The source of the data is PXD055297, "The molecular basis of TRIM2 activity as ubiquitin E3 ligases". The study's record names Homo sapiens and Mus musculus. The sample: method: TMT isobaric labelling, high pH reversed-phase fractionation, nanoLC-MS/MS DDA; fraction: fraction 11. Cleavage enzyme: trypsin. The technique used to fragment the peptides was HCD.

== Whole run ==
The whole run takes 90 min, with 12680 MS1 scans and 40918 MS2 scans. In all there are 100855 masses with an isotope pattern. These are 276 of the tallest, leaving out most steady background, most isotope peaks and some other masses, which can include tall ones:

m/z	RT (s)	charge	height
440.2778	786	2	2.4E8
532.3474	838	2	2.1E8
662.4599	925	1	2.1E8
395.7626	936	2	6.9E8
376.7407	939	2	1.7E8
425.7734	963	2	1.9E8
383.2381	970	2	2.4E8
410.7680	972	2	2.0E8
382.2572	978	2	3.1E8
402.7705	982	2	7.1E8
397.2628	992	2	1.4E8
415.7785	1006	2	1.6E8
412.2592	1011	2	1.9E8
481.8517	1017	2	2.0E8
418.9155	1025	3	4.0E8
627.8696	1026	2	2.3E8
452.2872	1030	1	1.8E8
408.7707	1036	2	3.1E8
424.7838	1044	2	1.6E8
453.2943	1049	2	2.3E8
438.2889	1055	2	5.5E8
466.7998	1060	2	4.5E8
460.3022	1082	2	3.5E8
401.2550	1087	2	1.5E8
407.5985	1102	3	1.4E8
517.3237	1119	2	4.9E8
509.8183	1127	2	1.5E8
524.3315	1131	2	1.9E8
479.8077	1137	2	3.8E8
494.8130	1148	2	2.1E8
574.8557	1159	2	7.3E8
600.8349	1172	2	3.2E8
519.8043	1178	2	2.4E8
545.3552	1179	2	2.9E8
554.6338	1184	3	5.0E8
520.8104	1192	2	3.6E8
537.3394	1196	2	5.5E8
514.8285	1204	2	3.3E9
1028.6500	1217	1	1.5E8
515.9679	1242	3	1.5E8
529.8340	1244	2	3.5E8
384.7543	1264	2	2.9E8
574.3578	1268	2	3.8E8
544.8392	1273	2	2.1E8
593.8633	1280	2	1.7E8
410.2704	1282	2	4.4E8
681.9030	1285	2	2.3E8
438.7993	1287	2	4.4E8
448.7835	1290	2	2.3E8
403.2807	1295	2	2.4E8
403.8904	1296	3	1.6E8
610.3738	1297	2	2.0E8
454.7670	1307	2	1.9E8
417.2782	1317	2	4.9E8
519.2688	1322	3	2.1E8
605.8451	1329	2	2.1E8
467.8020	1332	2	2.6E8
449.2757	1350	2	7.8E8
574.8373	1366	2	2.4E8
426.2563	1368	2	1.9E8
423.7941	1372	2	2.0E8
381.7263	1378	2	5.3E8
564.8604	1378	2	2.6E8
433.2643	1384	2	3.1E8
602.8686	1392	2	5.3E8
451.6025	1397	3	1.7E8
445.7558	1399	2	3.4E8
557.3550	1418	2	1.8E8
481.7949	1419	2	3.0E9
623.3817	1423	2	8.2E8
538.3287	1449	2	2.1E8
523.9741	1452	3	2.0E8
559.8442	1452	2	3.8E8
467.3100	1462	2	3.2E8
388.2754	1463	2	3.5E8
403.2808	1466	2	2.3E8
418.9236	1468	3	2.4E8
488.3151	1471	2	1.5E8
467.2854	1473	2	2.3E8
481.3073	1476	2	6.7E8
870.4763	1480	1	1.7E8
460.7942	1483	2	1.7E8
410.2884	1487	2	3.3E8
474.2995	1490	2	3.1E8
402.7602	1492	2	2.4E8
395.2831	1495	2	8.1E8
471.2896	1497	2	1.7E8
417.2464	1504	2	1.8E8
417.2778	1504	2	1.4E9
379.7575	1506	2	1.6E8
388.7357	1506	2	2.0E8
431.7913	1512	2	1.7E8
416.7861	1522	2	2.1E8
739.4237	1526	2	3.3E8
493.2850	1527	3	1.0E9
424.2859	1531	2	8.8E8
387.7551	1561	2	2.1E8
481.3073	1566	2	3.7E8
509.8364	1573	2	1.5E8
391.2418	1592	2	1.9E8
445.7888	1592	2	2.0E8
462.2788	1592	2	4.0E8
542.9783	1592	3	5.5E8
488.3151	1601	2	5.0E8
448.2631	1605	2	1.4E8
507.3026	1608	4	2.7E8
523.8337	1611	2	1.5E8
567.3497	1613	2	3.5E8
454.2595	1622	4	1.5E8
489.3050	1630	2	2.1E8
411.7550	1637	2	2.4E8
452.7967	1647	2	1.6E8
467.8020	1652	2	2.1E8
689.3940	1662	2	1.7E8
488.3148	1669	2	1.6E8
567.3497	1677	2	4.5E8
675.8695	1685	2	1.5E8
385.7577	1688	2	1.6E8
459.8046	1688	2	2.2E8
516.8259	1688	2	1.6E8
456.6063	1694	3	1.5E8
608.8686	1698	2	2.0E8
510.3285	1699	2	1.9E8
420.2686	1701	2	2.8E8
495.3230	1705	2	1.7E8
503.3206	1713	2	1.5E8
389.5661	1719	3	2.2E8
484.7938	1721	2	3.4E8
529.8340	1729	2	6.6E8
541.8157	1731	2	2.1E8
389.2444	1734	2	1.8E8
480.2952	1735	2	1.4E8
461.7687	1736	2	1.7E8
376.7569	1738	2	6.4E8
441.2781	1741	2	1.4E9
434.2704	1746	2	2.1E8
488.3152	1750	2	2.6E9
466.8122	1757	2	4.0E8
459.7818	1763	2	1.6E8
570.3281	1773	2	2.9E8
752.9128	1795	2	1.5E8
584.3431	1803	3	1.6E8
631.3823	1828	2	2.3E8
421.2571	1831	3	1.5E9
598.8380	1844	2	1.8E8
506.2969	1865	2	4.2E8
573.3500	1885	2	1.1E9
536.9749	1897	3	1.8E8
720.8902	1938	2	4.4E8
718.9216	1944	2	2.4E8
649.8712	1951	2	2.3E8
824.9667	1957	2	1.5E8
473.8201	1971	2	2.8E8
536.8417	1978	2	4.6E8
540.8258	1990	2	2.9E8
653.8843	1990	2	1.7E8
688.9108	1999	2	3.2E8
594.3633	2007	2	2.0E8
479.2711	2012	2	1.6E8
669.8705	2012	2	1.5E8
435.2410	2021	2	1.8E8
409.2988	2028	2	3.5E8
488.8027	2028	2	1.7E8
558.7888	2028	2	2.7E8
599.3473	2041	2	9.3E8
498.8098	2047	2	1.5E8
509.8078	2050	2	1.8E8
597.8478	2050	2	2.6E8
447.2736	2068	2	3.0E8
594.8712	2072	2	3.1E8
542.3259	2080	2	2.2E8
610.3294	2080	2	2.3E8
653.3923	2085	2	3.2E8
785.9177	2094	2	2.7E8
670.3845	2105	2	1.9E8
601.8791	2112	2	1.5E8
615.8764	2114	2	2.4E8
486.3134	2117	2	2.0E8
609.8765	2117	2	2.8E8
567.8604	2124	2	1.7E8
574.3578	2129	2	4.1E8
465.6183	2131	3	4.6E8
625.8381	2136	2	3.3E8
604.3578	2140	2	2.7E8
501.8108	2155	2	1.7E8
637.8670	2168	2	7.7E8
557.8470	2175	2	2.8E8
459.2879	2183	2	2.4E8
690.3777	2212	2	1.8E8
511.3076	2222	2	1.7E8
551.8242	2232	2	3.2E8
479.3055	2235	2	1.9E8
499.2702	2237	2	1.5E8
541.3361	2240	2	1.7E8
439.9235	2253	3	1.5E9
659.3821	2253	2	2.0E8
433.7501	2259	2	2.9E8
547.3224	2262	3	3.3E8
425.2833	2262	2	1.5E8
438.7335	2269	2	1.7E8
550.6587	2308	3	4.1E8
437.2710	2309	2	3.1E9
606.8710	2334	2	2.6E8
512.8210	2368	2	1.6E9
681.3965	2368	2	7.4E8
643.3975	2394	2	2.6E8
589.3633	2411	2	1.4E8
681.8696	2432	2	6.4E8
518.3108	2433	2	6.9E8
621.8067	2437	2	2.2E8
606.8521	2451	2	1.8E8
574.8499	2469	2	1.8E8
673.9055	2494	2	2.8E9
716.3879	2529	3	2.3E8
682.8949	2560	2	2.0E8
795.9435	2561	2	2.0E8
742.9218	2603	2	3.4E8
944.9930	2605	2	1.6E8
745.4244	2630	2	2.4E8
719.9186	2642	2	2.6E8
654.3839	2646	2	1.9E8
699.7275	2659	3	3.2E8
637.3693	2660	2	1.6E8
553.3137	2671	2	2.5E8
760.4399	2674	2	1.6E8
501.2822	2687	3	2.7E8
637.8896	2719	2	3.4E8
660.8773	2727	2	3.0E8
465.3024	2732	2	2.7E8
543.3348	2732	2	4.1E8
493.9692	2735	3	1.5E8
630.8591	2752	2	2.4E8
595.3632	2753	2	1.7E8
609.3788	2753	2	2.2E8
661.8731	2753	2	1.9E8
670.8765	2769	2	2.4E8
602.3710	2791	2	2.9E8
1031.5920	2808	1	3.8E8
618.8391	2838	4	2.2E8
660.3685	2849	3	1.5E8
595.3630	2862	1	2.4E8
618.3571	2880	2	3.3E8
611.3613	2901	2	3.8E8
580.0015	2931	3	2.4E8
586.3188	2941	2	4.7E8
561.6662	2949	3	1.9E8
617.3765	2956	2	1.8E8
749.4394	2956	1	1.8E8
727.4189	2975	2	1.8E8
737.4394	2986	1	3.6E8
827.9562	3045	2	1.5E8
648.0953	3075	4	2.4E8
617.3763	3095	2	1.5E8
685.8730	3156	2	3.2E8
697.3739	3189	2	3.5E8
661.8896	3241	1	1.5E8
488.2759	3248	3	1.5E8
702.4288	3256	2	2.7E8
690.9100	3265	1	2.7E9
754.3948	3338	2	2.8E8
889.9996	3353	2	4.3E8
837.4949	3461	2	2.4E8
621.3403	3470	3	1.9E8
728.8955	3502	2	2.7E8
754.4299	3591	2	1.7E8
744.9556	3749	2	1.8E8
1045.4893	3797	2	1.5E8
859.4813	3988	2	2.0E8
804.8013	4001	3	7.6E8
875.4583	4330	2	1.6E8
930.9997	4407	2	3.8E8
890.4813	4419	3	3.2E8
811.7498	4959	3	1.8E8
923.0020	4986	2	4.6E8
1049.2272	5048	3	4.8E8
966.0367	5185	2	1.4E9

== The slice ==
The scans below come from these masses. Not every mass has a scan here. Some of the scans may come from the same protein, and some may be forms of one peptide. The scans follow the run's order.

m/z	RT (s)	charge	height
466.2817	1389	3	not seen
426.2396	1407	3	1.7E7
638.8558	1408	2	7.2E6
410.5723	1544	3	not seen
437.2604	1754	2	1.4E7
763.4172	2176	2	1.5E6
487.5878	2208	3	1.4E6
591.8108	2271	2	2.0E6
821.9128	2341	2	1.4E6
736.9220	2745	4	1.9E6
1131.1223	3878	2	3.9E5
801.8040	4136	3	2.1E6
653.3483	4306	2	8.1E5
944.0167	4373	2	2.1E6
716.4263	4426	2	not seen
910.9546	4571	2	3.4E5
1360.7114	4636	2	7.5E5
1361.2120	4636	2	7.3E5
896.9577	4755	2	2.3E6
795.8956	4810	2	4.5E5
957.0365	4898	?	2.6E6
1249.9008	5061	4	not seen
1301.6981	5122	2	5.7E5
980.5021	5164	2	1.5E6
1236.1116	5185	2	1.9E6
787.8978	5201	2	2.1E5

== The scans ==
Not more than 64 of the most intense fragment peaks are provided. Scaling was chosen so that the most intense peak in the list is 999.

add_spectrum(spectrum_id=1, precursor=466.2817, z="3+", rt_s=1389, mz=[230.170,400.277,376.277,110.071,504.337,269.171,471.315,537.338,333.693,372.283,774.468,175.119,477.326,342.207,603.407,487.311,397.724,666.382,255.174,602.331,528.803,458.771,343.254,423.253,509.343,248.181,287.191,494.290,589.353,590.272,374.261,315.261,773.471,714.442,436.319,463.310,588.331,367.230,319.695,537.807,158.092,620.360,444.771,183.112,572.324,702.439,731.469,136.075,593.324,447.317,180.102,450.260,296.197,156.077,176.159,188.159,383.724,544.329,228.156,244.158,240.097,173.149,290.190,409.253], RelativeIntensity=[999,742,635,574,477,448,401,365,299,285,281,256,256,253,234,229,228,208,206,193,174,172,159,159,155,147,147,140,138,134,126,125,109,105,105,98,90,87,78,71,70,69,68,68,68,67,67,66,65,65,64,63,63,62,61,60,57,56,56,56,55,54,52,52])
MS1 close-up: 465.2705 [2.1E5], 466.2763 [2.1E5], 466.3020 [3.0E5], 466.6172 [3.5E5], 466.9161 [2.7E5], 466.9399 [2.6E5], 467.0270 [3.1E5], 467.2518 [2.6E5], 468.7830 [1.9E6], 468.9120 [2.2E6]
What it could be:
* [+229.1629]-GIHEQVQK[+229.1629] (secure)
From: Lysosomal acid phosphatase (Acp2, P24638)
Annotated peaks: {"imm(H)": 110.071, "cleaved tag": 230.170, "y_2-NH3(2+)": 244.158, "b_3(2+)": 269.171, "b_1": 287.191, "b_4(2+)": 333.693, "a_2": 372.283, "y_1": 376.277, "b_5(2+)": 397.724, "b_2": 400.277, "y_2-NH3": 487.311, "y_2": 504.337, "a_3": 509.343, "b_3": 537.338, "y_3": 603.407, "b_4": 666.382, "y_4-NH3": 714.442, "y_4": 731.469}

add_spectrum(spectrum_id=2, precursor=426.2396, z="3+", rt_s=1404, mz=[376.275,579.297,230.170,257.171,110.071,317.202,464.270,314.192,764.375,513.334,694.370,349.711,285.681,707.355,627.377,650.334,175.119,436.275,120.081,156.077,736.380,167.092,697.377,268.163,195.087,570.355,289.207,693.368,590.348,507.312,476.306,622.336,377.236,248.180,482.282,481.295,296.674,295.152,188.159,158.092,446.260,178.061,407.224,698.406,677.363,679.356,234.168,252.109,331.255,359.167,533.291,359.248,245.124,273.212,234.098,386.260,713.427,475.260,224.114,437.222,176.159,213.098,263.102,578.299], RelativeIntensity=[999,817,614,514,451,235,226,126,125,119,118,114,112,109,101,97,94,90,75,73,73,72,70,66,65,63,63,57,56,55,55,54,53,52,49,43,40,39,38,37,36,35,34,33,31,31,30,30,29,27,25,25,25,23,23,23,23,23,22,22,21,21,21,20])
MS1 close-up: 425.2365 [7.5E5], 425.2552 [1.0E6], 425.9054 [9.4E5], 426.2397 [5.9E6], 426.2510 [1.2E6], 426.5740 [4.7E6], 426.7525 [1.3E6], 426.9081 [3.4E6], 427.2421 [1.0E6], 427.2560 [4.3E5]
What it could be:
* [+229.1629]-SFN[+0.9840]AGGHK[+229.1629] (secure)
From: Non-selective voltage-gated ion channel VDAC2 (Vdac2, Q60930)
Annotated peaks: {"imm(H)": 110.071, "imm(F)": 120.081, "int GH-CO": 167.092, "int GH": 195.087, "cleaved tag": 230.170, "int GGH": 252.109, "y_2(2+)": 257.171, "int FN[+0.9840]": 263.102, "y_3(2+)": 285.681, "a_1": 289.207, "y_4(2+)": 314.192, "b_1": 317.202, "y_5(2+)": 349.711, "y_1-NH3": 359.248, "y_1": 376.275, "y_6(2+)": 407.224, "a_2": 436.275, "b_2-H2O": 446.260, "b_2": 464.270, "y_2": 513.334, "y_3": 570.355, "b_3": 579.297, "a_4": 622.336, "y_4": 627.377, "b_4": 650.334, "a_5": 679.356, "b_5": 707.355, "a_6": 736.380, "b_6": 764.375}

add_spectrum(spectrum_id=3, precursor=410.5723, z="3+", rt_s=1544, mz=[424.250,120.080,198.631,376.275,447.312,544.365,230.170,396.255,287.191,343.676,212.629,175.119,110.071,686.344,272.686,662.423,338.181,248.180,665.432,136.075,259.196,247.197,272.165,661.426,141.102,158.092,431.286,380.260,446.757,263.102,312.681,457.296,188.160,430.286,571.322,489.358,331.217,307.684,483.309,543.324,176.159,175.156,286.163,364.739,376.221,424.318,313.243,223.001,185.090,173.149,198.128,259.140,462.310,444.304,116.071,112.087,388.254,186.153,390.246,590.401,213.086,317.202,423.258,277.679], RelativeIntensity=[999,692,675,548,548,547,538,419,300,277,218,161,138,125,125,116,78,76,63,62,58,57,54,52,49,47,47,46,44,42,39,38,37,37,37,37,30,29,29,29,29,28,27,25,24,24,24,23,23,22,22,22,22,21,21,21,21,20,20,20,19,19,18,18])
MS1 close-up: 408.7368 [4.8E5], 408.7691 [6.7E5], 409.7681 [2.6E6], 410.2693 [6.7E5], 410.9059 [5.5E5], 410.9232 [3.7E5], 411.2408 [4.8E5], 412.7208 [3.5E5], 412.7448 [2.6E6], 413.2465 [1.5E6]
What it could be:
* [+229.1629]-GHFDPAK[+229.1629] (secure)
From: Epithelial discoidin domain-containing receptor 1 (Ddr1, Q03146)
Annotated peaks: {"imm(H)": 110.071, "imm(F)": 120.080, "int DP-CO": 185.090, "b_2(2+)": 212.629, "int DP": 213.086, "cleaved tag": 230.170, "a_1": 259.196, "int FD": 263.102, "y_3(2+)": 272.686, "b_3(2+)": 286.163, "b_1": 287.191, "b_4(2+)": 343.676, "y_1": 376.275, "a_2": 396.255, "b_2": 424.250, "y_2-NH3": 430.286, "y_2": 447.312, "a_3": 543.324, "y_3": 544.365, "b_3": 571.322, "b_4": 686.344}

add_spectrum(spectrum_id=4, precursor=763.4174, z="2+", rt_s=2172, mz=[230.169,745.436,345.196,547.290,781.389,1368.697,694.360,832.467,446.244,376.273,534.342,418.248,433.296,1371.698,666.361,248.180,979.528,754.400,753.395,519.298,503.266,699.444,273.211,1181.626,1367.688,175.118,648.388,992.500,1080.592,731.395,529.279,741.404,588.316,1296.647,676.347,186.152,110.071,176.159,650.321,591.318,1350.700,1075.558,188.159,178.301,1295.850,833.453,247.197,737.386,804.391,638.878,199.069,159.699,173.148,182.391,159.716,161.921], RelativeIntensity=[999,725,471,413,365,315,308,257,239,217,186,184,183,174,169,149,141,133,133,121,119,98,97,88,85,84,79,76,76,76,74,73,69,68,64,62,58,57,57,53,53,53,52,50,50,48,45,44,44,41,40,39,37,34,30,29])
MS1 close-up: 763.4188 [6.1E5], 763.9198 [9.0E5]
What it could be:
* [+229.1629]-DTTFSPNTGK[+229.1629] (secure)
From: Non-selective voltage-gated ion channel VDAC2 (Vdac2, Q60930)
Annotated peaks: {"cleaved tag": 230.169, "b_1": 345.196, "y_1": 376.273, "a_2": 418.248, "y_2": 433.296, "b_2": 446.244, "a_3": 519.298, "b_3-H2O": 529.279, "y_3": 534.342, "b_3": 547.290, "y_9(2+)": 591.318, "y_4": 648.388, "a_4": 666.361, "b_4-H2O": 676.347, "b_4": 694.360, "y_5": 745.436, "a_5": 753.395, "parent-H2O(2+)": 754.400, "b_5": 781.389, "y_6": 832.467, "y_7": 979.528, "b_7": 992.500, "y_8": 1080.592, "y_9": 1181.626}

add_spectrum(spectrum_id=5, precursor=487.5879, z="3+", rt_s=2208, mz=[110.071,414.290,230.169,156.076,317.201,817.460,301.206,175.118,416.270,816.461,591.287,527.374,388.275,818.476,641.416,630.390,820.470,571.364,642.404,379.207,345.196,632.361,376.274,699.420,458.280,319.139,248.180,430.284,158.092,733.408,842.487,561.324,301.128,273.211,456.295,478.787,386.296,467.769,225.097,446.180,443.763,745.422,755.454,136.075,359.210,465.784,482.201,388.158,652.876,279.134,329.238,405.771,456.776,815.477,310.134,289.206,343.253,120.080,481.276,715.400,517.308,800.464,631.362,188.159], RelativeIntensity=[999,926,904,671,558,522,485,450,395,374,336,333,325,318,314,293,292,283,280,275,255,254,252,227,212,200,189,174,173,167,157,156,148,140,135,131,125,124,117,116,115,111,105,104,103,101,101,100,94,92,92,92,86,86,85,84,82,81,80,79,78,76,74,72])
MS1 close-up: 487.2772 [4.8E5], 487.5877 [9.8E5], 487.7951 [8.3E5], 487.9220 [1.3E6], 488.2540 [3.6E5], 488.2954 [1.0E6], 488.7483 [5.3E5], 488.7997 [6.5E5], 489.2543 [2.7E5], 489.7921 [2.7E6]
What it could be:
* [+229.1629]-VTMATHPDGFR (secure)
From: Aspartate dehydrogenase domain-containing protein (Aspdh, Q9DCQ2)
Annotated peaks: {"imm(H)": 110.071, "imm(F)": 120.080, "y_1-NH3": 158.092, "y_1": 175.118, "cleaved tag": 230.169, "b_1": 329.238, "y_3": 379.207, "b_2": 430.284, "b_3": 561.324, "y_5": 591.287, "b_4": 632.361, "b_5-H2O": 715.400, "b_5": 733.408}

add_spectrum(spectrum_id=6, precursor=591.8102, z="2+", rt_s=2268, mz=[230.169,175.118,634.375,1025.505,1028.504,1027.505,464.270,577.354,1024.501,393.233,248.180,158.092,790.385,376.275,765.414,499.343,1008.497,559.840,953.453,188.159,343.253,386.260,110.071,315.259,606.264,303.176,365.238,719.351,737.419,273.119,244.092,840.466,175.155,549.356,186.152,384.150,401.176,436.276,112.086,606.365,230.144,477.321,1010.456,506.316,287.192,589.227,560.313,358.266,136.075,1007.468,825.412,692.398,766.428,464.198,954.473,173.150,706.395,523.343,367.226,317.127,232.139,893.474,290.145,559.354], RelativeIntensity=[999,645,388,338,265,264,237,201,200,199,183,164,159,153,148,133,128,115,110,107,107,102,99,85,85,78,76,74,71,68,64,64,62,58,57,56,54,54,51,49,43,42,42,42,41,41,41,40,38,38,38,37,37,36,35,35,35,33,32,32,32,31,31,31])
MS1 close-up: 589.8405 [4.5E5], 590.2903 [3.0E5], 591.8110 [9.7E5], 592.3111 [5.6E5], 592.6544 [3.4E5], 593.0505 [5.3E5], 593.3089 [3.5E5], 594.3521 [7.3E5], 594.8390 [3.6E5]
What it could be:
* [+229.1629]-YALGMQDR (secure)
From: Epithelial discoidin domain-containing receptor 1 (Ddr1, Q03146)
Annotated peaks: {"imm(R-NH3)": 112.086, "imm(Y)": 136.075, "y_1-NH3": 158.092, "y_1": 175.118, "cleaved tag": 230.169, "y_2-NH3": 273.119, "y_2": 290.145, "int GMQ": 317.127, "a_1": 365.238, "b_1": 393.233, "y_3-NH3": 401.176, "a_2": 436.276, "b_2": 464.270, "a_3": 549.356, "b_3": 577.354, "y_5": 606.264, "b_4": 634.375, "y_6": 719.351, "a_5": 737.419, "b_5": 765.414, "y_7": 790.385, "b_6": 893.474, "b_7": 1008.497}

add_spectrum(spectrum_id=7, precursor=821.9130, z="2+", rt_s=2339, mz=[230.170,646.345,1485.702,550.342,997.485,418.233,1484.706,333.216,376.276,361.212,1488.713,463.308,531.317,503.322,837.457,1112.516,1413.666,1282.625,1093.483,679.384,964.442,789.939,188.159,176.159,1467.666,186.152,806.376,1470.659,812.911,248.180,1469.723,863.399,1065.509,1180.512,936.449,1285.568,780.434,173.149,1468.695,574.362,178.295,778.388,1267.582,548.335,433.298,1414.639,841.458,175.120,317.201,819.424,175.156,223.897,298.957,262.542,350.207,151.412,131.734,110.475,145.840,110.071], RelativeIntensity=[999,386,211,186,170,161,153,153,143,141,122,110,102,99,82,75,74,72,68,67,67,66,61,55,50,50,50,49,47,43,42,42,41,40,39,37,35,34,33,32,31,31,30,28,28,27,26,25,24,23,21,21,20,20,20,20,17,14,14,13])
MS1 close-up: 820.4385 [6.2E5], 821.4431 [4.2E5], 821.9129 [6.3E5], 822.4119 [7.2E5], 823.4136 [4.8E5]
What it could be:
* [+229.1629]-MGLDC[+57.0215]GTESSK[+229.1629] (secure)
From: Phosphoglycerate kinase 1 (Pgk1, P09411)
Annotated peaks: {"cleaved tag": 230.170, "a_1": 333.216, "b_1": 361.212, "y_1": 376.276, "b_2": 418.233, "y_2": 463.308, "a_3": 503.322, "b_3": 531.317, "y_3": 550.342, "b_4": 646.345, "y_4": 679.384, "y_5": 780.434, "b_5": 806.376, "parent-H2O(2+)": 812.911, "y_6": 837.457, "b_6": 863.399, "a_7": 936.449, "b_7": 964.442, "y_7": 997.485, "b_8": 1093.483, "y_8": 1112.516, "b_9": 1180.512, "y_10": 1282.625}

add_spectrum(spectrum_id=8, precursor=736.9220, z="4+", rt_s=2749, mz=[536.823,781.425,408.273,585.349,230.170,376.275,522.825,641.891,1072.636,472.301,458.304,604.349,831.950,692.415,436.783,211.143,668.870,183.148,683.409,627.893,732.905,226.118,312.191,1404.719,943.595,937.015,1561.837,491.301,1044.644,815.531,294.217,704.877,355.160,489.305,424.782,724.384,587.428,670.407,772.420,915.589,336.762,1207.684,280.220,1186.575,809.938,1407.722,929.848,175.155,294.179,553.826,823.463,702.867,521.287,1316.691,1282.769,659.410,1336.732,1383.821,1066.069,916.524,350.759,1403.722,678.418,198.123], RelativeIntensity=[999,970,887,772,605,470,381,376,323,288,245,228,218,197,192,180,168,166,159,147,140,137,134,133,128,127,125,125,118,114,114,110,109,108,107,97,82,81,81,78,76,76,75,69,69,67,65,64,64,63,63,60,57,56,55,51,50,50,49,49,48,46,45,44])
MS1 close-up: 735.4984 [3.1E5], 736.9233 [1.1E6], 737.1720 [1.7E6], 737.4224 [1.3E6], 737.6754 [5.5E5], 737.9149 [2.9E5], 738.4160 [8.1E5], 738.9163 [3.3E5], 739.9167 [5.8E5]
What it could be:
* [+229.1629]-K[+229.1629]IDGAEPLTPQETEEK[+229.1629]DK[+229.1629] (secure)
From: SWI/SNF-related matrix-associated actin-dependent regulator of chromatin subfamily A member 1 (Smarca1, Q6PGB8)
Annotated peaks: {"int PL-CO": 183.148, "int PQ-CO": 198.123, "int PL": 211.143, "int PQ": 226.118, "cleaved tag": 230.170, "int PLT-H2O": 294.179, "b_1(2+)": 294.217, "int PLT": 312.191, "b_2(2+)": 350.759, "int PQE": 355.160, "y_1": 376.275, "b_3(2+)": 408.273, "y_3(2+)": 424.782, "b_4(2+)": 436.783, "b_5(2+)": 472.301, "y_4(2+)": 489.305, "y_2": 491.301, "y_9(3+)": 521.287, "b_6(2+)": 536.823, "y_5(2+)": 553.826, "b_7(2+)": 585.349, "b_1": 587.428, "y_6(2+)": 604.349, "b_8(2+)": 641.891, "y_7(2+)": 668.870, "b_9-H2O(2+)": 683.409, "b_9(2+)": 692.415, "y_8-NH3(2+)": 724.384, "y_8(2+)": 732.905, "y_9-H2O(2+)": 772.420, "y_9(2+)": 781.425, "b_3": 815.531, "y_10(2+)": 831.950, "y_12(2+)": 937.015, "b_5": 943.595, "a_6": 1044.644, "b_6": 1072.636, "y_6": 1207.684, "b_8": 1282.769, "y_7": 1336.732, "b_9": 1383.821, "y_9": 1561.837}

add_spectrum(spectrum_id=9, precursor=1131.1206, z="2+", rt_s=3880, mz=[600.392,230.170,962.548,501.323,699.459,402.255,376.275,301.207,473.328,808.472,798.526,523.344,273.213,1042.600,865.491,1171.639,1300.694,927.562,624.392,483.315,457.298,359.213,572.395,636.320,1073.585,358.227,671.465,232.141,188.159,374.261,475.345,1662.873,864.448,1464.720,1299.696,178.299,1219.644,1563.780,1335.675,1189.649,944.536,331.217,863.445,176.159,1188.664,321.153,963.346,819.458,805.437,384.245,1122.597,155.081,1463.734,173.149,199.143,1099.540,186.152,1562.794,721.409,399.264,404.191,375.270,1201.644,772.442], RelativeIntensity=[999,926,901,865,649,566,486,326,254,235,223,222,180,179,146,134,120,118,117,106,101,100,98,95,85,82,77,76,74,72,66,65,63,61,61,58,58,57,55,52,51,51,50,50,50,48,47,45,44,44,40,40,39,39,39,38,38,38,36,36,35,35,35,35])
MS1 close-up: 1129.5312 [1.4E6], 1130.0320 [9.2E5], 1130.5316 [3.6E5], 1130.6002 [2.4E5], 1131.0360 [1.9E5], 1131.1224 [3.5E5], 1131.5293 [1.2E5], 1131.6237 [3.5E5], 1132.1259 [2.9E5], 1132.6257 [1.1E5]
What it could be:
* [+229.1629]-ATVVVVEDEQPGPSTFK[+229.1629] (secure)
From: SWI/SNF-related matrix-associated actin-dependent regulator of chromatin subfamily A member 1 (Smarca1, Q6PGB8)
Annotated peaks: {"int PG": 155.081, "int VV": 199.143, "cleaved tag": 230.170, "a_1": 273.213, "b_1": 301.207, "a_2": 374.261, "y_1": 376.275, "b_2-H2O": 384.245, "b_2": 402.255, "a_3": 473.328, "b_3-H2O": 483.315, "b_3": 501.323, "y_2": 523.344, "a_4": 572.395, "b_4": 600.392, "y_3": 624.392, "a_5": 671.465, "b_5": 699.459, "b_6": 798.526, "y_5": 808.472, "y_6": 865.491, "b_7": 927.562, "y_7-H2O": 944.536, "y_7": 962.548, "b_8": 1042.600, "y_8-NH3": 1073.585, "b_9": 1171.639, "y_9-H2O": 1201.644, "y_9": 1219.644, "b_10": 1299.696, "y_11": 1463.734, "y_12": 1562.794}

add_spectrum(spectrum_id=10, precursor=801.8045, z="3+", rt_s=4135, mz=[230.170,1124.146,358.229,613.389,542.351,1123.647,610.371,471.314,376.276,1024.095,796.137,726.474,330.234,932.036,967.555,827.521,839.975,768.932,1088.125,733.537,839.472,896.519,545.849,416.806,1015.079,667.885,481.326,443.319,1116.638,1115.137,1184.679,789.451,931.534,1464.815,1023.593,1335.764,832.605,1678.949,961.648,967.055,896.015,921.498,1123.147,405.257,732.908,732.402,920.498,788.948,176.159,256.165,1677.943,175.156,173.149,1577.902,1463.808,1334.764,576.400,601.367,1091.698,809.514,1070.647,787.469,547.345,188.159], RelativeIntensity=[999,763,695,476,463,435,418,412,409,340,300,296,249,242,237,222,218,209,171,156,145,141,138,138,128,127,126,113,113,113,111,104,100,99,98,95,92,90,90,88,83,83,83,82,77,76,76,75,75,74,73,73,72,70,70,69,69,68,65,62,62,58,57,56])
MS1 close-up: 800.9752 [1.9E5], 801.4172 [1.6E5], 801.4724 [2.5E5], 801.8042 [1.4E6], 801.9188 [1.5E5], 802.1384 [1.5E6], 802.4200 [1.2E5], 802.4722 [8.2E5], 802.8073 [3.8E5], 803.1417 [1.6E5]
What it could be:
* [+229.1629]-QLAALTLEDEEEVK[+229.1629]K[+229.1629] (secure)
From: 1-phosphatidylinositol 4,5-bisphosphate phosphodiesterase beta-1 (Plcb1, Q9Z1B3)
Annotated peaks: {"cleaved tag": 230.170, "int LAA": 256.165, "a_1": 330.234, "b_1": 358.229, "y_1": 376.276, "y_3(2+)": 416.806, "a_2": 443.319, "b_2": 471.314, "y_4(2+)": 481.326, "b_3": 542.351, "y_5(2+)": 545.849, "y_6-H2O(2+)": 601.367, "y_6(2+)": 610.371, "b_4": 613.389, "y_7(2+)": 667.885, "b_5": 726.474, "y_8(2+)": 732.402, "y_8(2+) 13C": 732.908, "y_2": 733.537, "y_9(2+)": 788.948, "y_9(2+) 13C": 789.451, "parent-NH3(3+)": 796.137, "b_6-H2O": 809.514, "b_6": 827.521, "y_3": 832.605, "y_10(2+)": 839.472, "y_10(2+) 13C": 839.975, "y_11(2+)": 896.015, "y_11(2+) 13C": 896.519, "y_12(2+)": 931.534, "y_4": 961.648, "y_13(2+)": 967.055, "y_14-NH3(2+)": 1015.079, "y_14(2+)": 1023.593, "b_9": 1184.679, "y_7": 1334.764, "y_7 13C": 1335.764, "y_8": 1463.808, "y_8 13C": 1464.815, "y_10": 1677.943, "y_10 13C": 1678.949}

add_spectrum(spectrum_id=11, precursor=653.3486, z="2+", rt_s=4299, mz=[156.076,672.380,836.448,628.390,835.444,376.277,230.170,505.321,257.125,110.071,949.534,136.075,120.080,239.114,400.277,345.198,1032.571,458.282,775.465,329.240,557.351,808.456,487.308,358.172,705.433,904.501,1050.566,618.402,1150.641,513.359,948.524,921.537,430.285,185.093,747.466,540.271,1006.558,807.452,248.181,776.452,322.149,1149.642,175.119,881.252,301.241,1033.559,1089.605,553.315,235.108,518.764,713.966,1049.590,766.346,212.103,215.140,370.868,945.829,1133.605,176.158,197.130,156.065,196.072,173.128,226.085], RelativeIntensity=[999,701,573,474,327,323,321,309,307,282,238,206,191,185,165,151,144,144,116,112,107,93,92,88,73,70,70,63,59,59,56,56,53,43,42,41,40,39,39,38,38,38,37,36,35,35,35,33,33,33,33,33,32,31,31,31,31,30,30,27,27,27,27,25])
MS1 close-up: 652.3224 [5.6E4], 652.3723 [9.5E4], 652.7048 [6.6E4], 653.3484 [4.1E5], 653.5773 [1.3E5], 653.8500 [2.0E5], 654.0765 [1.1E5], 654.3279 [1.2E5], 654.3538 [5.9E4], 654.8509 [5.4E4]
What it could be:
* [+229.1629]-DLVDYITTH (secure)
From: Mitochondrial-processing peptidase subunit beta (Pmpcb, Q9CXT8)
Annotated peaks: {"imm(H)": 110.071, "imm(Y)": 136.075, "y_1": 156.076, "int IT-H2O": 197.130, "int IT": 215.140, "cleaved tag": 230.170, "y_2-H2O": 239.114, "y_2": 257.125, "b_1": 345.198, "y_3": 358.172, "a_2": 430.285, "b_2": 458.282, "b_3": 557.351, "b_4": 672.380, "a_5": 807.452, "b_5": 835.444, "b_6": 948.524}

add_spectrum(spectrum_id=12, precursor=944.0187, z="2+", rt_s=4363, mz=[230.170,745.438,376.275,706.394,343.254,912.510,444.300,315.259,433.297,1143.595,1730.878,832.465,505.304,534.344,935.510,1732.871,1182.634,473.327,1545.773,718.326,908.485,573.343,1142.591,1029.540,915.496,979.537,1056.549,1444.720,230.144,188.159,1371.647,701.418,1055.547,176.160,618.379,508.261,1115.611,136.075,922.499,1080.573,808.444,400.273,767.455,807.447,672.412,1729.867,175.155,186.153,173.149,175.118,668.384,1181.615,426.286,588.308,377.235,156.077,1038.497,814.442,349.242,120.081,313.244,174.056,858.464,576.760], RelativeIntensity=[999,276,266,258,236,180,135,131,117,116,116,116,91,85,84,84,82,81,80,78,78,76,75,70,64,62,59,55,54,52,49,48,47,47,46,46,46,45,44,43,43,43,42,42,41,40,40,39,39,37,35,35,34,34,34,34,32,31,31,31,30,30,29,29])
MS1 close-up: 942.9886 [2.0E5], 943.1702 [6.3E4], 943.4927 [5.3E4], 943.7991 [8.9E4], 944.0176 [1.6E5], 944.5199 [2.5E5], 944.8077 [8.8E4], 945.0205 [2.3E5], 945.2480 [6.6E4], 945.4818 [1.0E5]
Against scan 4, the neutral mass is about 361.20 Da heavier. Recurring here: scan 4's y_1, y_2, y_3, y_5, y_6, y_7, y_8 and y_9. Shifted by that mass: that scan's b_1 to 706.394 (b_4 here), b_2 to 807.447 (b_5 here), b_3 to 908.485 (b_6 here), b_4 to 1055.547 (b_7 here), b_5 to 1142.591 (b_8 here).
What it could be:
* [+229.1629]-LTFDTTFSPNTGK[+229.1629] (secure)
From: Non-selective voltage-gated ion channel VDAC2 (Vdac2, Q60930)
Annotated peaks: {"imm(F)": 120.081, "cleaved tag": 230.170, "a_1": 315.259, "b_1": 343.254, "y_1": 376.275, "b_2-H2O": 426.286, "y_2": 433.297, "b_2": 444.300, "y_3": 534.344, "b_4": 706.394, "y_5": 745.438, "b_5": 807.447, "b_5 13C": 808.444, "y_6": 832.465, "b_6": 908.485, "parent-NH3(2+)": 935.510, "y_7": 979.537, "b_7": 1055.547, "b_7 13C": 1056.549, "y_8": 1080.573, "b_8": 1142.591, "y_9": 1181.615}

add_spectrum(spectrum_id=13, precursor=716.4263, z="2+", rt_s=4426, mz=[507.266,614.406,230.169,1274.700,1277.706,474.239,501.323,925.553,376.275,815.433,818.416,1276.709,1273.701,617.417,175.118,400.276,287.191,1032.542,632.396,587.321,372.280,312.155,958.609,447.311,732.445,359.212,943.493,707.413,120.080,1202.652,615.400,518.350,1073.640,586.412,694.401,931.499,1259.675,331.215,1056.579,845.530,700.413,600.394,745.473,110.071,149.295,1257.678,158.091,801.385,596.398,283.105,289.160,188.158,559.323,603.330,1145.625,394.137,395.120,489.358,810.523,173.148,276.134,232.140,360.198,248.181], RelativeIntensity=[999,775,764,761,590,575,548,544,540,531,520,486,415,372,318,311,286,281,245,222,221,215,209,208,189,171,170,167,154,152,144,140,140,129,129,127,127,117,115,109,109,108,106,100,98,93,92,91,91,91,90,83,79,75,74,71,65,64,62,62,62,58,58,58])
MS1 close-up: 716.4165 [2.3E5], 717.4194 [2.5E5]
What it could be:
* [+229.1629]-EDLLDQLK[+229.1629] (secure)
From: NF-kappa-B-repressing factor (Nkrf, Q8BY02)
Annotated peaks: {"cleaved tag": 230.169, "a_1": 331.215, "b_1": 359.212, "y_1": 376.275, "b_2": 474.239, "y_2": 489.358, "a_3": 559.323, "b_3": 587.321, "y_3-NH3": 600.394, "y_3": 617.417, "b_4": 700.413, "y_4": 732.445, "b_5": 815.433, "y_5": 845.530, "b_6": 943.493, "y_6": 958.609, "b_7": 1056.579, "y_7": 1073.640}

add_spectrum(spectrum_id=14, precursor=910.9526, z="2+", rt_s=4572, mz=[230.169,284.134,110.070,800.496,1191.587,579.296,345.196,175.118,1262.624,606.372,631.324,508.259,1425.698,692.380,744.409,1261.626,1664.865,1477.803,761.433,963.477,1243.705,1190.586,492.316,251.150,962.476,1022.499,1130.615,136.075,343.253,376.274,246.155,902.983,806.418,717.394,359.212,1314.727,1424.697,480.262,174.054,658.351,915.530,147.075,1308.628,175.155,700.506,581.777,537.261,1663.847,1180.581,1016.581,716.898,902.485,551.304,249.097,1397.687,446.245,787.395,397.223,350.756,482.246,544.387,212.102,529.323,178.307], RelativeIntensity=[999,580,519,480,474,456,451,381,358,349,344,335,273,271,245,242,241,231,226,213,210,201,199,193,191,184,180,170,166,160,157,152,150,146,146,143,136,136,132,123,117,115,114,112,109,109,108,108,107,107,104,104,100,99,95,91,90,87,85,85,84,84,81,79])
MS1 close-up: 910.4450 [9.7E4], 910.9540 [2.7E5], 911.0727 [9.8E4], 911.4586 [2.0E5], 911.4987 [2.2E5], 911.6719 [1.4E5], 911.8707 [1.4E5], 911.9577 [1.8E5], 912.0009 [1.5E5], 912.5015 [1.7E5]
What it could be:
* [+229.1629]-ESGQLW[+31.9898]LDAYLHQ (probable)
From: Acyl-CoA (8-3)-desaturase (Fads1, Q920L1)
Annotated peaks: {"imm(H)": 110.070, "imm(Y)": 136.075, "y_1": 147.075, "cleaved tag": 230.169, "y_2": 284.134, "b_1": 359.212, "y_3": 397.223, "b_2": 446.245, "b_4": 631.324, "b_5": 744.409, "b_6": 962.476, "b_6 13C": 963.477, "b_8": 1190.586, "b_9": 1261.626, "b_9 13C": 1262.624, "b_10": 1424.697}

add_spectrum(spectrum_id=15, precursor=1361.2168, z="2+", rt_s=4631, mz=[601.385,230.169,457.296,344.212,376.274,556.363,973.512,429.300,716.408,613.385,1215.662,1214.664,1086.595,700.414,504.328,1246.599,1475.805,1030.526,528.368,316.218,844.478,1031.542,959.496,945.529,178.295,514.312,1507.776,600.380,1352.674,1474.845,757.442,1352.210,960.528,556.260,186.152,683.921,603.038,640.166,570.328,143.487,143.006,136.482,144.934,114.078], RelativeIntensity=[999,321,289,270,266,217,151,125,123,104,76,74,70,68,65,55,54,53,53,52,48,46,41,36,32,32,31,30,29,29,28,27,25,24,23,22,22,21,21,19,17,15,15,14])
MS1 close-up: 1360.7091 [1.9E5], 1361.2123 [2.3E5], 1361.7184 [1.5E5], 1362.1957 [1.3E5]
What it could be:
* [+229.1629]-NLVGSGSEIQFLSEAQDDPQK[+229.1629] via the M+1 peak (secure)
From: UDP-glucuronic acid decarboxylase 1 (Uxs1, Q91XL3)
Annotated peaks: {"cleaved tag": 230.169, "a_1": 316.218, "b_1": 344.212, "y_1": 376.274, "a_2": 429.300, "b_2": 457.296, "y_2": 504.328, "a_3": 528.368, "b_3": 556.363, "y_3": 601.385, "b_4": 613.385, "b_5": 700.414, "y_4": 716.408, "b_6": 757.442, "y_6": 959.496, "b_8": 973.512, "y_7": 1030.526, "b_9": 1086.595, "b_10": 1214.664, "b_10 13C": 1215.662, "y_9": 1246.599}

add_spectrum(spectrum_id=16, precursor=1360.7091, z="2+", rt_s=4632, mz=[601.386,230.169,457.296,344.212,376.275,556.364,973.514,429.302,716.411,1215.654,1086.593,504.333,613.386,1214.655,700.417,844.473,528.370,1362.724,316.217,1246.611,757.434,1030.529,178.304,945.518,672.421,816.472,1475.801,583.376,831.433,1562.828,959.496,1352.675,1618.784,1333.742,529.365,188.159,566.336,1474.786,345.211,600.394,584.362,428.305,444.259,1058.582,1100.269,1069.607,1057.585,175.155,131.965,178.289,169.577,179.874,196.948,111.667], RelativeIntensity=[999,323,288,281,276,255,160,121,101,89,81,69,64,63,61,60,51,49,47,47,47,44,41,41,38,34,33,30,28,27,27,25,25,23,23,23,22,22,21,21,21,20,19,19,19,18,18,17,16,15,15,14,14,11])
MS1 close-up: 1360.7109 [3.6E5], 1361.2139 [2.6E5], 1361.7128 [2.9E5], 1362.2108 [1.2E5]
What it could be:
* [+229.1629]-NLVGSGSEIQFLSEAQDDPQK[+229.1629] (secure)
From: UDP-glucuronic acid decarboxylase 1 (Uxs1, Q91XL3)
Annotated peaks: {"cleaved tag": 230.169, "a_1": 316.217, "b_1": 344.212, "y_1": 376.275, "a_2": 429.302, "b_2": 457.296, "y_2": 504.333, "a_3": 528.370, "b_3": 556.364, "y_3-H2O": 583.376, "y_3-NH3": 584.362, "y_3": 601.386, "b_4": 613.386, "a_5": 672.421, "b_5": 700.417, "y_4": 716.411, "b_6": 757.434, "a_7": 816.472, "y_5": 831.433, "b_7": 844.473, "a_8": 945.518, "y_6": 959.496, "b_8": 973.514, "y_7": 1030.529, "b_9": 1086.593, "b_10": 1214.655, "b_10 13C": 1215.654, "y_9": 1246.611}

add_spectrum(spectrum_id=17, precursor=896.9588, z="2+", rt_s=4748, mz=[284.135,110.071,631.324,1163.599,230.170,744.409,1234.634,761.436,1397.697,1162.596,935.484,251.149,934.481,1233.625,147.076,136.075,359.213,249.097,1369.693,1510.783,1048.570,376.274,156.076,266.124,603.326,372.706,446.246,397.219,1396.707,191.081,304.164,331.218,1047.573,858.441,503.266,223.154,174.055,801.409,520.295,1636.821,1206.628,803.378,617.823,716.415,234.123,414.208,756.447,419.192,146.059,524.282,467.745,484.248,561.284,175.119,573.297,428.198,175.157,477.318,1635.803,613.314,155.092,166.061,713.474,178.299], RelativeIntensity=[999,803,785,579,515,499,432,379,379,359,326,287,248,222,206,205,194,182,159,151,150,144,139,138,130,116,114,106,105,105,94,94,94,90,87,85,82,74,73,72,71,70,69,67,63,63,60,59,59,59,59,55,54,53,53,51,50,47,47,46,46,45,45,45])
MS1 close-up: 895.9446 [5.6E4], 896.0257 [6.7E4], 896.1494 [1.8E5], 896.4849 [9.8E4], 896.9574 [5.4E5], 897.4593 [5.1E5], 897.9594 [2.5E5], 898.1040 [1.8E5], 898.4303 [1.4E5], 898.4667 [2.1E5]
Relative to scan 14, the neutral mass is about 27.99 Da lighter. The peaks in common include that scan's b_1, b_2, b_4, b_5, y_1, y_2 and y_3. Shifted by that mass: that scan's b_6 to 934.481, b_8 to 1162.596, b_9 to 1233.625, b_10 to 1396.707.
What it could be:
* [+229.1629]-ESGQLW[+3.9949]LDAYLHQ (probable)
From: Acyl-CoA (8-3)-desaturase (Fads1, Q920L1)
Annotated peaks: {"imm(H)": 110.071, "imm(Y)": 136.075, "y_1": 147.076, "int LH-CO": 223.154, "cleaved tag": 230.170, "int LH": 251.149, "y_2-H2O": 266.124, "y_2": 284.135, "int LW[+3.9949]": 304.164, "a_1": 331.218, "b_1": 359.213, "y_3": 397.219, "int W[+3.9949]LD": 419.192, "b_2": 446.246, "b_3": 503.266, "a_4": 603.326, "b_4-H2O": 613.314, "b_4": 631.324, "a_5": 716.415, "b_5": 744.409, "b_6": 934.481, "b_7": 1047.573, "b_8": 1162.596, "b_9": 1233.625, "b_10": 1396.707}

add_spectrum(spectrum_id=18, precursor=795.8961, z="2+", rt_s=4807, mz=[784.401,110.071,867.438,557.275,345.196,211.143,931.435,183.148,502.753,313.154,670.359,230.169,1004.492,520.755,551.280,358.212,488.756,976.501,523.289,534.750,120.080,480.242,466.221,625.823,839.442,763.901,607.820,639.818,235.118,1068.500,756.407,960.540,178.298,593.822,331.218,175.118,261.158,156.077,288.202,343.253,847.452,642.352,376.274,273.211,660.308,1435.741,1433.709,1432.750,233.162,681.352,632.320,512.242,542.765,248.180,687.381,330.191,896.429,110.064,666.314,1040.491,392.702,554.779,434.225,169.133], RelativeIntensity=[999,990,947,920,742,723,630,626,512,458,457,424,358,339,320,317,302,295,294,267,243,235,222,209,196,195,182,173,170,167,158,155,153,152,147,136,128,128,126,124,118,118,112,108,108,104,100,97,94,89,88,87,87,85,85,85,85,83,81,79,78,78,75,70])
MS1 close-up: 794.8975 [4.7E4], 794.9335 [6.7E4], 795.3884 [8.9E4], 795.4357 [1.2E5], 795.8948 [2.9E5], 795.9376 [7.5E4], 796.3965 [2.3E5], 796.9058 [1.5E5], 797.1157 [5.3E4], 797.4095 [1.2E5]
What it could be:
* [+229.1629]-DPDINM[+15.9949]HPLFF (secure)
From: Acyl-CoA (8-3)-desaturase (Fads1, Q920L1)
Annotated peaks: {"imm(H)": 110.071, "imm(F)": 120.080, "cleaved tag": 230.169, "y_2": 313.154, "b_1": 345.196, "int PLF": 358.212, "y_4": 523.289, "b_7(2+)": 534.750, "b_3": 557.275, "b_9(2+)": 639.818, "b_4": 670.359, "a_5": 756.407, "b_5": 784.401, "b_6-CH4SO": 867.438, "b_6": 931.435, "b_7-CH4SO": 1004.492, "b_7": 1068.500}

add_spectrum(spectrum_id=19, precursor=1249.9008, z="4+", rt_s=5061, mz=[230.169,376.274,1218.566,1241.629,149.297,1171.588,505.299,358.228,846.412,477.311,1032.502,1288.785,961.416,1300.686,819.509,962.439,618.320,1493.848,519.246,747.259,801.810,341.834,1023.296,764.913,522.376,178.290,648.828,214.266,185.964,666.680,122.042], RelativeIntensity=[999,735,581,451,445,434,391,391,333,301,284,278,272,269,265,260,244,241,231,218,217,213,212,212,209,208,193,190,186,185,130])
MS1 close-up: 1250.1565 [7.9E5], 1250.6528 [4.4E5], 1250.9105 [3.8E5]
What it could be: no peptide assigned

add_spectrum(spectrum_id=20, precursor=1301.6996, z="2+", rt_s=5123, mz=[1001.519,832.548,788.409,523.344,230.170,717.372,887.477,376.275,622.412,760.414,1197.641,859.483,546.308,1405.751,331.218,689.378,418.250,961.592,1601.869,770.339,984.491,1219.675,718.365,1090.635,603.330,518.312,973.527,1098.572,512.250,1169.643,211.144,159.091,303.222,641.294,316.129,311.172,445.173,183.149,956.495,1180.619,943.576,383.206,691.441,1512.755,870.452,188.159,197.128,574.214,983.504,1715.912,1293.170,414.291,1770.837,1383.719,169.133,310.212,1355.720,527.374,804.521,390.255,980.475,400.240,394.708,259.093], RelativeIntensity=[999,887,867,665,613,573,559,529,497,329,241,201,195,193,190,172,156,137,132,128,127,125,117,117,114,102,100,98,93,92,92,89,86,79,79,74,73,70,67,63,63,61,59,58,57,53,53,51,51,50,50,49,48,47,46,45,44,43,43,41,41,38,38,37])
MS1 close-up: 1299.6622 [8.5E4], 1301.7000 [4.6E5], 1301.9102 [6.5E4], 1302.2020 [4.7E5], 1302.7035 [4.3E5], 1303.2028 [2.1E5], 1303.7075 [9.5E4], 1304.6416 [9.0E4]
What it could be:
* [+229.1629]-TSQGNAVNPVWEEEPIVFK[+229.1629] (secure)
From: 1-phosphatidylinositol 4,5-bisphosphate phosphodiesterase beta-1 (Plcb1, Q9Z1B3)
Annotated peaks: {"imm(W)": 159.091, "int PV-CO": 169.133, "int PI-CO": 183.149, "int PV": 197.128, "int PI": 211.144, "cleaved tag": 230.170, "int EE": 259.093, "a_1": 303.222, "int PIV": 310.212, "int VNP": 311.172, "int WE": 316.129, "b_1": 331.218, "y_1": 376.275, "int PVW": 383.206, "a_2": 390.255, "b_2-H2O": 400.240, "b_2": 418.250, "int WEE": 445.173, "int PVWE": 512.250, "a_3": 518.312, "y_2": 523.344, "b_3": 546.308, "int WEEE": 574.214, "b_4": 603.330, "y_3": 622.412, "int PVWEE": 641.294, "a_5": 689.378, "b_5": 717.372, "a_6": 760.414, "int PVWEEE": 770.339, "b_6": 788.409, "y_5": 832.548, "a_7": 859.483, "b_7-NH3": 870.452, "b_7": 887.477, "y_6-H2O": 943.576, "y_6": 961.592, "a_8": 973.527, "b_8-H2O": 983.504, "b_8-NH3": 984.491, "b_8": 1001.519, "y_7": 1090.635, "b_9": 1098.572, "a_10": 1169.643, "b_10-NH3": 1180.619, "b_10": 1197.641, "y_8": 1219.675, "a_11": 1355.720, "b_11": 1383.719, "y_9": 1405.751, "b_12": 1512.755, "y_11": 1601.869, "y_12": 1715.912, "b_14": 1770.837}

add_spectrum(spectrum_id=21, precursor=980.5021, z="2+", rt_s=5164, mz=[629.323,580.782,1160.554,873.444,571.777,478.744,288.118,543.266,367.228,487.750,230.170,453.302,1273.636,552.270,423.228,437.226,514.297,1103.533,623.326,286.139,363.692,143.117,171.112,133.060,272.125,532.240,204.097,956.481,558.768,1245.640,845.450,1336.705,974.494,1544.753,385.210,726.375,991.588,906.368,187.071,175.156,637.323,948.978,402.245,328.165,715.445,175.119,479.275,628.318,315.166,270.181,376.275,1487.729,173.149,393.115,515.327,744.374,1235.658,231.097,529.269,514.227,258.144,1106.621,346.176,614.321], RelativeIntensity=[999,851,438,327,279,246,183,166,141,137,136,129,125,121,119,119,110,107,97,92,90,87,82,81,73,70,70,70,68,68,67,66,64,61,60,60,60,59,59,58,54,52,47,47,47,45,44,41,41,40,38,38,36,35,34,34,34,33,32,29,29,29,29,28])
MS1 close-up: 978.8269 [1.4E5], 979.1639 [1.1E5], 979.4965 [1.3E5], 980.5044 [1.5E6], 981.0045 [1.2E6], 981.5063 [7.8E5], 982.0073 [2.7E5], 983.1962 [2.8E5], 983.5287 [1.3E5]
What it could be:
* [+229.1629]-HFDPFTEGIVDGIVAN (secure)
From: 1-phosphatidylinositol 4,5-bisphosphate phosphodiesterase beta-1 (Plcb1, Q9Z1B3)
Annotated peaks: {"y_1": 133.060, "int GI-CO": 143.117, "int GI": 171.112, "y_2-NH3": 187.071, "y_2": 204.097, "cleaved tag": 230.170, "int TE": 231.097, "int GIV": 270.181, "int VDG": 272.125, "y_3-NH3": 286.139, "int TEG": 288.118, "int PFT-H2O": 328.165, "int PFT": 346.176, "b_1": 367.228, "int GIVD": 385.210, "b_2": 514.297, "int PFTEG": 532.240, "b_8-H2O(2+)": 571.777, "b_8(2+)": 580.782, "b_9-H2O(2+)": 628.318, "b_3": 629.323, "b_9(2+)": 637.323, "b_4": 726.375, "b_11(2+)": 744.374, "a_5": 845.450, "b_5": 873.444, "b_6-H2O": 956.481, "b_6": 974.494, "b_7": 1103.533, "b_8": 1160.554, "a_9": 1245.640, "b_9": 1273.636, "b_11": 1487.729, "b_12": 1544.753}

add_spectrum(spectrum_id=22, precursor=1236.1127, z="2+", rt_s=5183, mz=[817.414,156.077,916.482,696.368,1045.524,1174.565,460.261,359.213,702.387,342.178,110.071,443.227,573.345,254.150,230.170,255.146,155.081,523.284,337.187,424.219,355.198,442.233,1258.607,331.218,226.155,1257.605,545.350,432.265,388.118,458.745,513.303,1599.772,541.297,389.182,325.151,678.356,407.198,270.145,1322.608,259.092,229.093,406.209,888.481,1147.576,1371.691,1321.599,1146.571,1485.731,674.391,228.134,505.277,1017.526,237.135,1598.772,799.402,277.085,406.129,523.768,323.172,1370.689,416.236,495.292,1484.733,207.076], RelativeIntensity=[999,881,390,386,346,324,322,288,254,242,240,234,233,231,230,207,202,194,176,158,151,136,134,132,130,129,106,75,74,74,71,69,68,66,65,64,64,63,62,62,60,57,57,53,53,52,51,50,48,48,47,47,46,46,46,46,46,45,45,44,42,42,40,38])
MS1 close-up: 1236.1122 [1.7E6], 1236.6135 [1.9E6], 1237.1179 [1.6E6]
What it could be:
* [+229.1629]-ETIEDVEEM[+15.9949]LNNLPGVTSVH (secure)
From: 26S proteasome non-ATPase regulatory subunit 13 (Psmd13, Q9WVJ2)
Annotated peaks: {"imm(H)": 110.071, "int PG": 155.081, "y_1": 156.077, "int LN": 228.134, "int NN": 229.093, "cleaved tag": 230.170, "y_2-H2O": 237.135, "int PGV": 254.150, "y_2": 255.146, "int EE": 259.092, "int EM[+15.9949]": 277.085, "a_1": 331.218, "y_3": 342.178, "int PGVT": 355.198, "b_1": 359.213, "int EEM[+15.9949]-H2O": 388.118, "int EEM[+15.9949]": 406.129, "a_2": 432.265, "int PGVTS": 442.233, "y_4": 443.227, "b_2": 460.261, "int PGVTSV": 541.297, "a_3": 545.350, "b_3": 573.345, "a_4": 674.391, "y_7-H2O": 678.356, "y_7": 696.368, "b_4": 702.387, "b_5-H2O": 799.402, "b_5": 817.414, "b_6": 916.482, "a_7": 1017.526, "b_7": 1045.524, "a_8": 1146.571, "a_8 13C": 1147.576, "b_8": 1174.565, "b_9-CH4SO": 1257.605, "b_9-CH4SO 13C": 1258.607, "b_9": 1321.599, "b_9 13C": 1322.608, "b_10-CH4SO": 1370.689, "b_10-CH4SO 13C": 1371.691, "b_11-CH4SO": 1484.733, "b_11-CH4SO 13C": 1485.731, "b_12-CH4SO": 1598.772, "b_12-CH4SO 13C": 1599.772}

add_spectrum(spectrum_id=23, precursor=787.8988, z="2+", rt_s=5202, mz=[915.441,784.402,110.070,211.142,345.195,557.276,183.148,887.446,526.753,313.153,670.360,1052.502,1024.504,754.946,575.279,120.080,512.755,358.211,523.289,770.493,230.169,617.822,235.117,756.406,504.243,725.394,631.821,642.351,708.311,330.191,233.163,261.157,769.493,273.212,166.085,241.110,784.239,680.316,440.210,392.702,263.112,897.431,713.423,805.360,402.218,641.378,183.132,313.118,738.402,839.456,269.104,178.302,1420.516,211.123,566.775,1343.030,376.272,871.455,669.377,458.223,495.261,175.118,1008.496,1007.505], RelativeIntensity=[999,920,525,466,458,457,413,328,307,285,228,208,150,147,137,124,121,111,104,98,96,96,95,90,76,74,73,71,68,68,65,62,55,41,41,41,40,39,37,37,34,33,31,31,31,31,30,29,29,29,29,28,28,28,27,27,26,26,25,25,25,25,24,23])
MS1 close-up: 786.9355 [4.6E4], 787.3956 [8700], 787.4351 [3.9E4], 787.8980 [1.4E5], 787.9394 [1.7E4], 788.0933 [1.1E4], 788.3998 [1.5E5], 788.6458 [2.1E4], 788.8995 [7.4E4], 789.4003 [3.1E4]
Relative to scan 18, this peptide measures about 15.99 Da lighter. Recurring here: that scan's b_1, b_3, b_4, b_5, y_2 and y_4. Shifted by that mass, divided by the ion's charge: scan 18's b_6 to 915.441, b_7 to 1052.502, b_7(2+) to 526.753, b_9(2+) to 631.821.
What it could be:
* [+229.1629]-DPDINMHPLFF (secure)
From: Acyl-CoA (8-3)-desaturase (Fads1, Q920L1)
Annotated peaks: {"imm(H)": 110.070, "imm(F)": 120.080, "y_1": 166.085, "int PL-CO": 183.148, "int PL": 211.142, "cleaved tag": 230.169, "int LF-CO": 233.163, "int HP": 235.117, "int MH-CO": 241.110, "int LF": 261.157, "int MH": 269.104, "y_2": 313.153, "b_1": 345.195, "int PLF": 358.211, "int PDIN": 440.210, "y_4": 523.289, "b_7(2+)": 526.753, "b_3": 557.276, "b_8(2+)": 575.279, "b_9(2+)": 631.821, "b_4": 670.360, "int PDINMH": 708.311, "a_5": 756.406, "b_5": 784.402, "a_6": 887.446, "b_6-H2O": 897.431, "b_6": 915.441, "a_7": 1024.504, "b_7": 1052.502}

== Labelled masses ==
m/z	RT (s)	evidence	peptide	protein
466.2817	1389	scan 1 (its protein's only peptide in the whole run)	[+229.1629]-GIHEQVQK[+229.1629]	Acp2 (rests on one peptide)
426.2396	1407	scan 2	[+229.1629]-SFN[+0.9840]AGGHK[+229.1629]	Vdac2
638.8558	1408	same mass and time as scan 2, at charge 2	[+229.1629]-SFN[+0.9840]AGGHK[+229.1629]	Vdac2
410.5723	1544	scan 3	[+229.1629]-GHFDPAK[+229.1629]	Ddr1
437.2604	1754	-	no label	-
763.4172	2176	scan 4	[+229.1629]-DTTFSPNTGK[+229.1629]	Vdac2
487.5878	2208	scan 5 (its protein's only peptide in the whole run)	[+229.1629]-VTMATHPDGFR	Aspdh (rests on one peptide)
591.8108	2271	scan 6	[+229.1629]-YALGMQDR	Ddr1
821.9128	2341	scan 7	[+229.1629]-MGLDC[+57.0215]GTESSK[+229.1629]	Pgk1
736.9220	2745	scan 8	[+229.1629]-K[+229.1629]IDGAEPLTPQETEEK[+229.1629]DK[+229.1629]	Smarca1
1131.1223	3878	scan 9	[+229.1629]-ATVVVVEDEQPGPSTFK[+229.1629]	Smarca1
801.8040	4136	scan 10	[+229.1629]-QLAALTLEDEEEVK[+229.1629]K[+229.1629]	Plcb1
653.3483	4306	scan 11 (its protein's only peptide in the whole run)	[+229.1629]-DLVDYITTH	Pmpcb (rests on one peptide)
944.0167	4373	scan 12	[+229.1629]-LTFDTTFSPNTGK[+229.1629]	Vdac2
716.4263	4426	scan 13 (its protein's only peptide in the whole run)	[+229.1629]-EDLLDQLK[+229.1629]	Nkrf (rests on one peptide)
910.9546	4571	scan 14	[+229.1629]-ESGQLW[+31.9898]LDAYLHQ	Fads1
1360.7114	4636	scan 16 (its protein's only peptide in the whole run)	[+229.1629]-NLVGSGSEIQFLSEAQDDPQK[+229.1629]	Uxs1 (rests on one peptide)
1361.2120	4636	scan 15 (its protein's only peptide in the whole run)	[+229.1629]-NLVGSGSEIQFLSEAQDDPQK[+229.1629] via the M+1 peak	Uxs1 (rests on one peptide)
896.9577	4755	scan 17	[+229.1629]-ESGQLW[+3.9949]LDAYLHQ	Fads1
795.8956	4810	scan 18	[+229.1629]-DPDINM[+15.9949]HPLFF	Fads1
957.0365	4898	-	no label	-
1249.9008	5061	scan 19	no label	-
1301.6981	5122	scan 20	[+229.1629]-TSQGNAVNPVWEEEPIVFK[+229.1629]	Plcb1
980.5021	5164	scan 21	[+229.1629]-HFDPFTEGIVDGIVAN	Plcb1
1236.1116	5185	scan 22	[+229.1629]-ETIEDVEEM[+15.9949]LNNLPGVTSVH	Psmd13
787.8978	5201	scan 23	[+229.1629]-DPDINMHPLFF	Fads1

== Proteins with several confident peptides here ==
- Scans 2, 4 and 12: 3 peptides of Non-selective voltage-gated ion channel VDAC2 (Vdac2, Q60930). These scans cover residues 109-121 and 279-286 of its 295 residues.
- Scans 3 and 6: 2 peptides of Epithelial discoidin domain-containing receptor 1 (Ddr1, Q03146). These scans cover residues 25-31 and 34-41 of its 911 residues.
- Scans 8 and 9: 2 peptides of SWI/SNF-related matrix-associated actin-dependent regulator of chromatin subfamily A member 1 (Smarca1, Q6PGB8). These scans cover residues 19-35 and 826-843 of its 1046 residues.
- Scans 10, 20 and 21: 3 peptides of 1-phosphatidylinositol 4,5-bisphosphate phosphodiesterase beta-1 (Plcb1, Q9Z1B3). These scans cover residues 661-676, 717-735 and 826-840 of its 1216 residues.
- Scans 14, 17, 18 and 23: 2 peptides of Acyl-CoA (8-3)-desaturase (Fads1, Q920L1). These scans cover residues 232-242 and 435-447 of its 447 residues.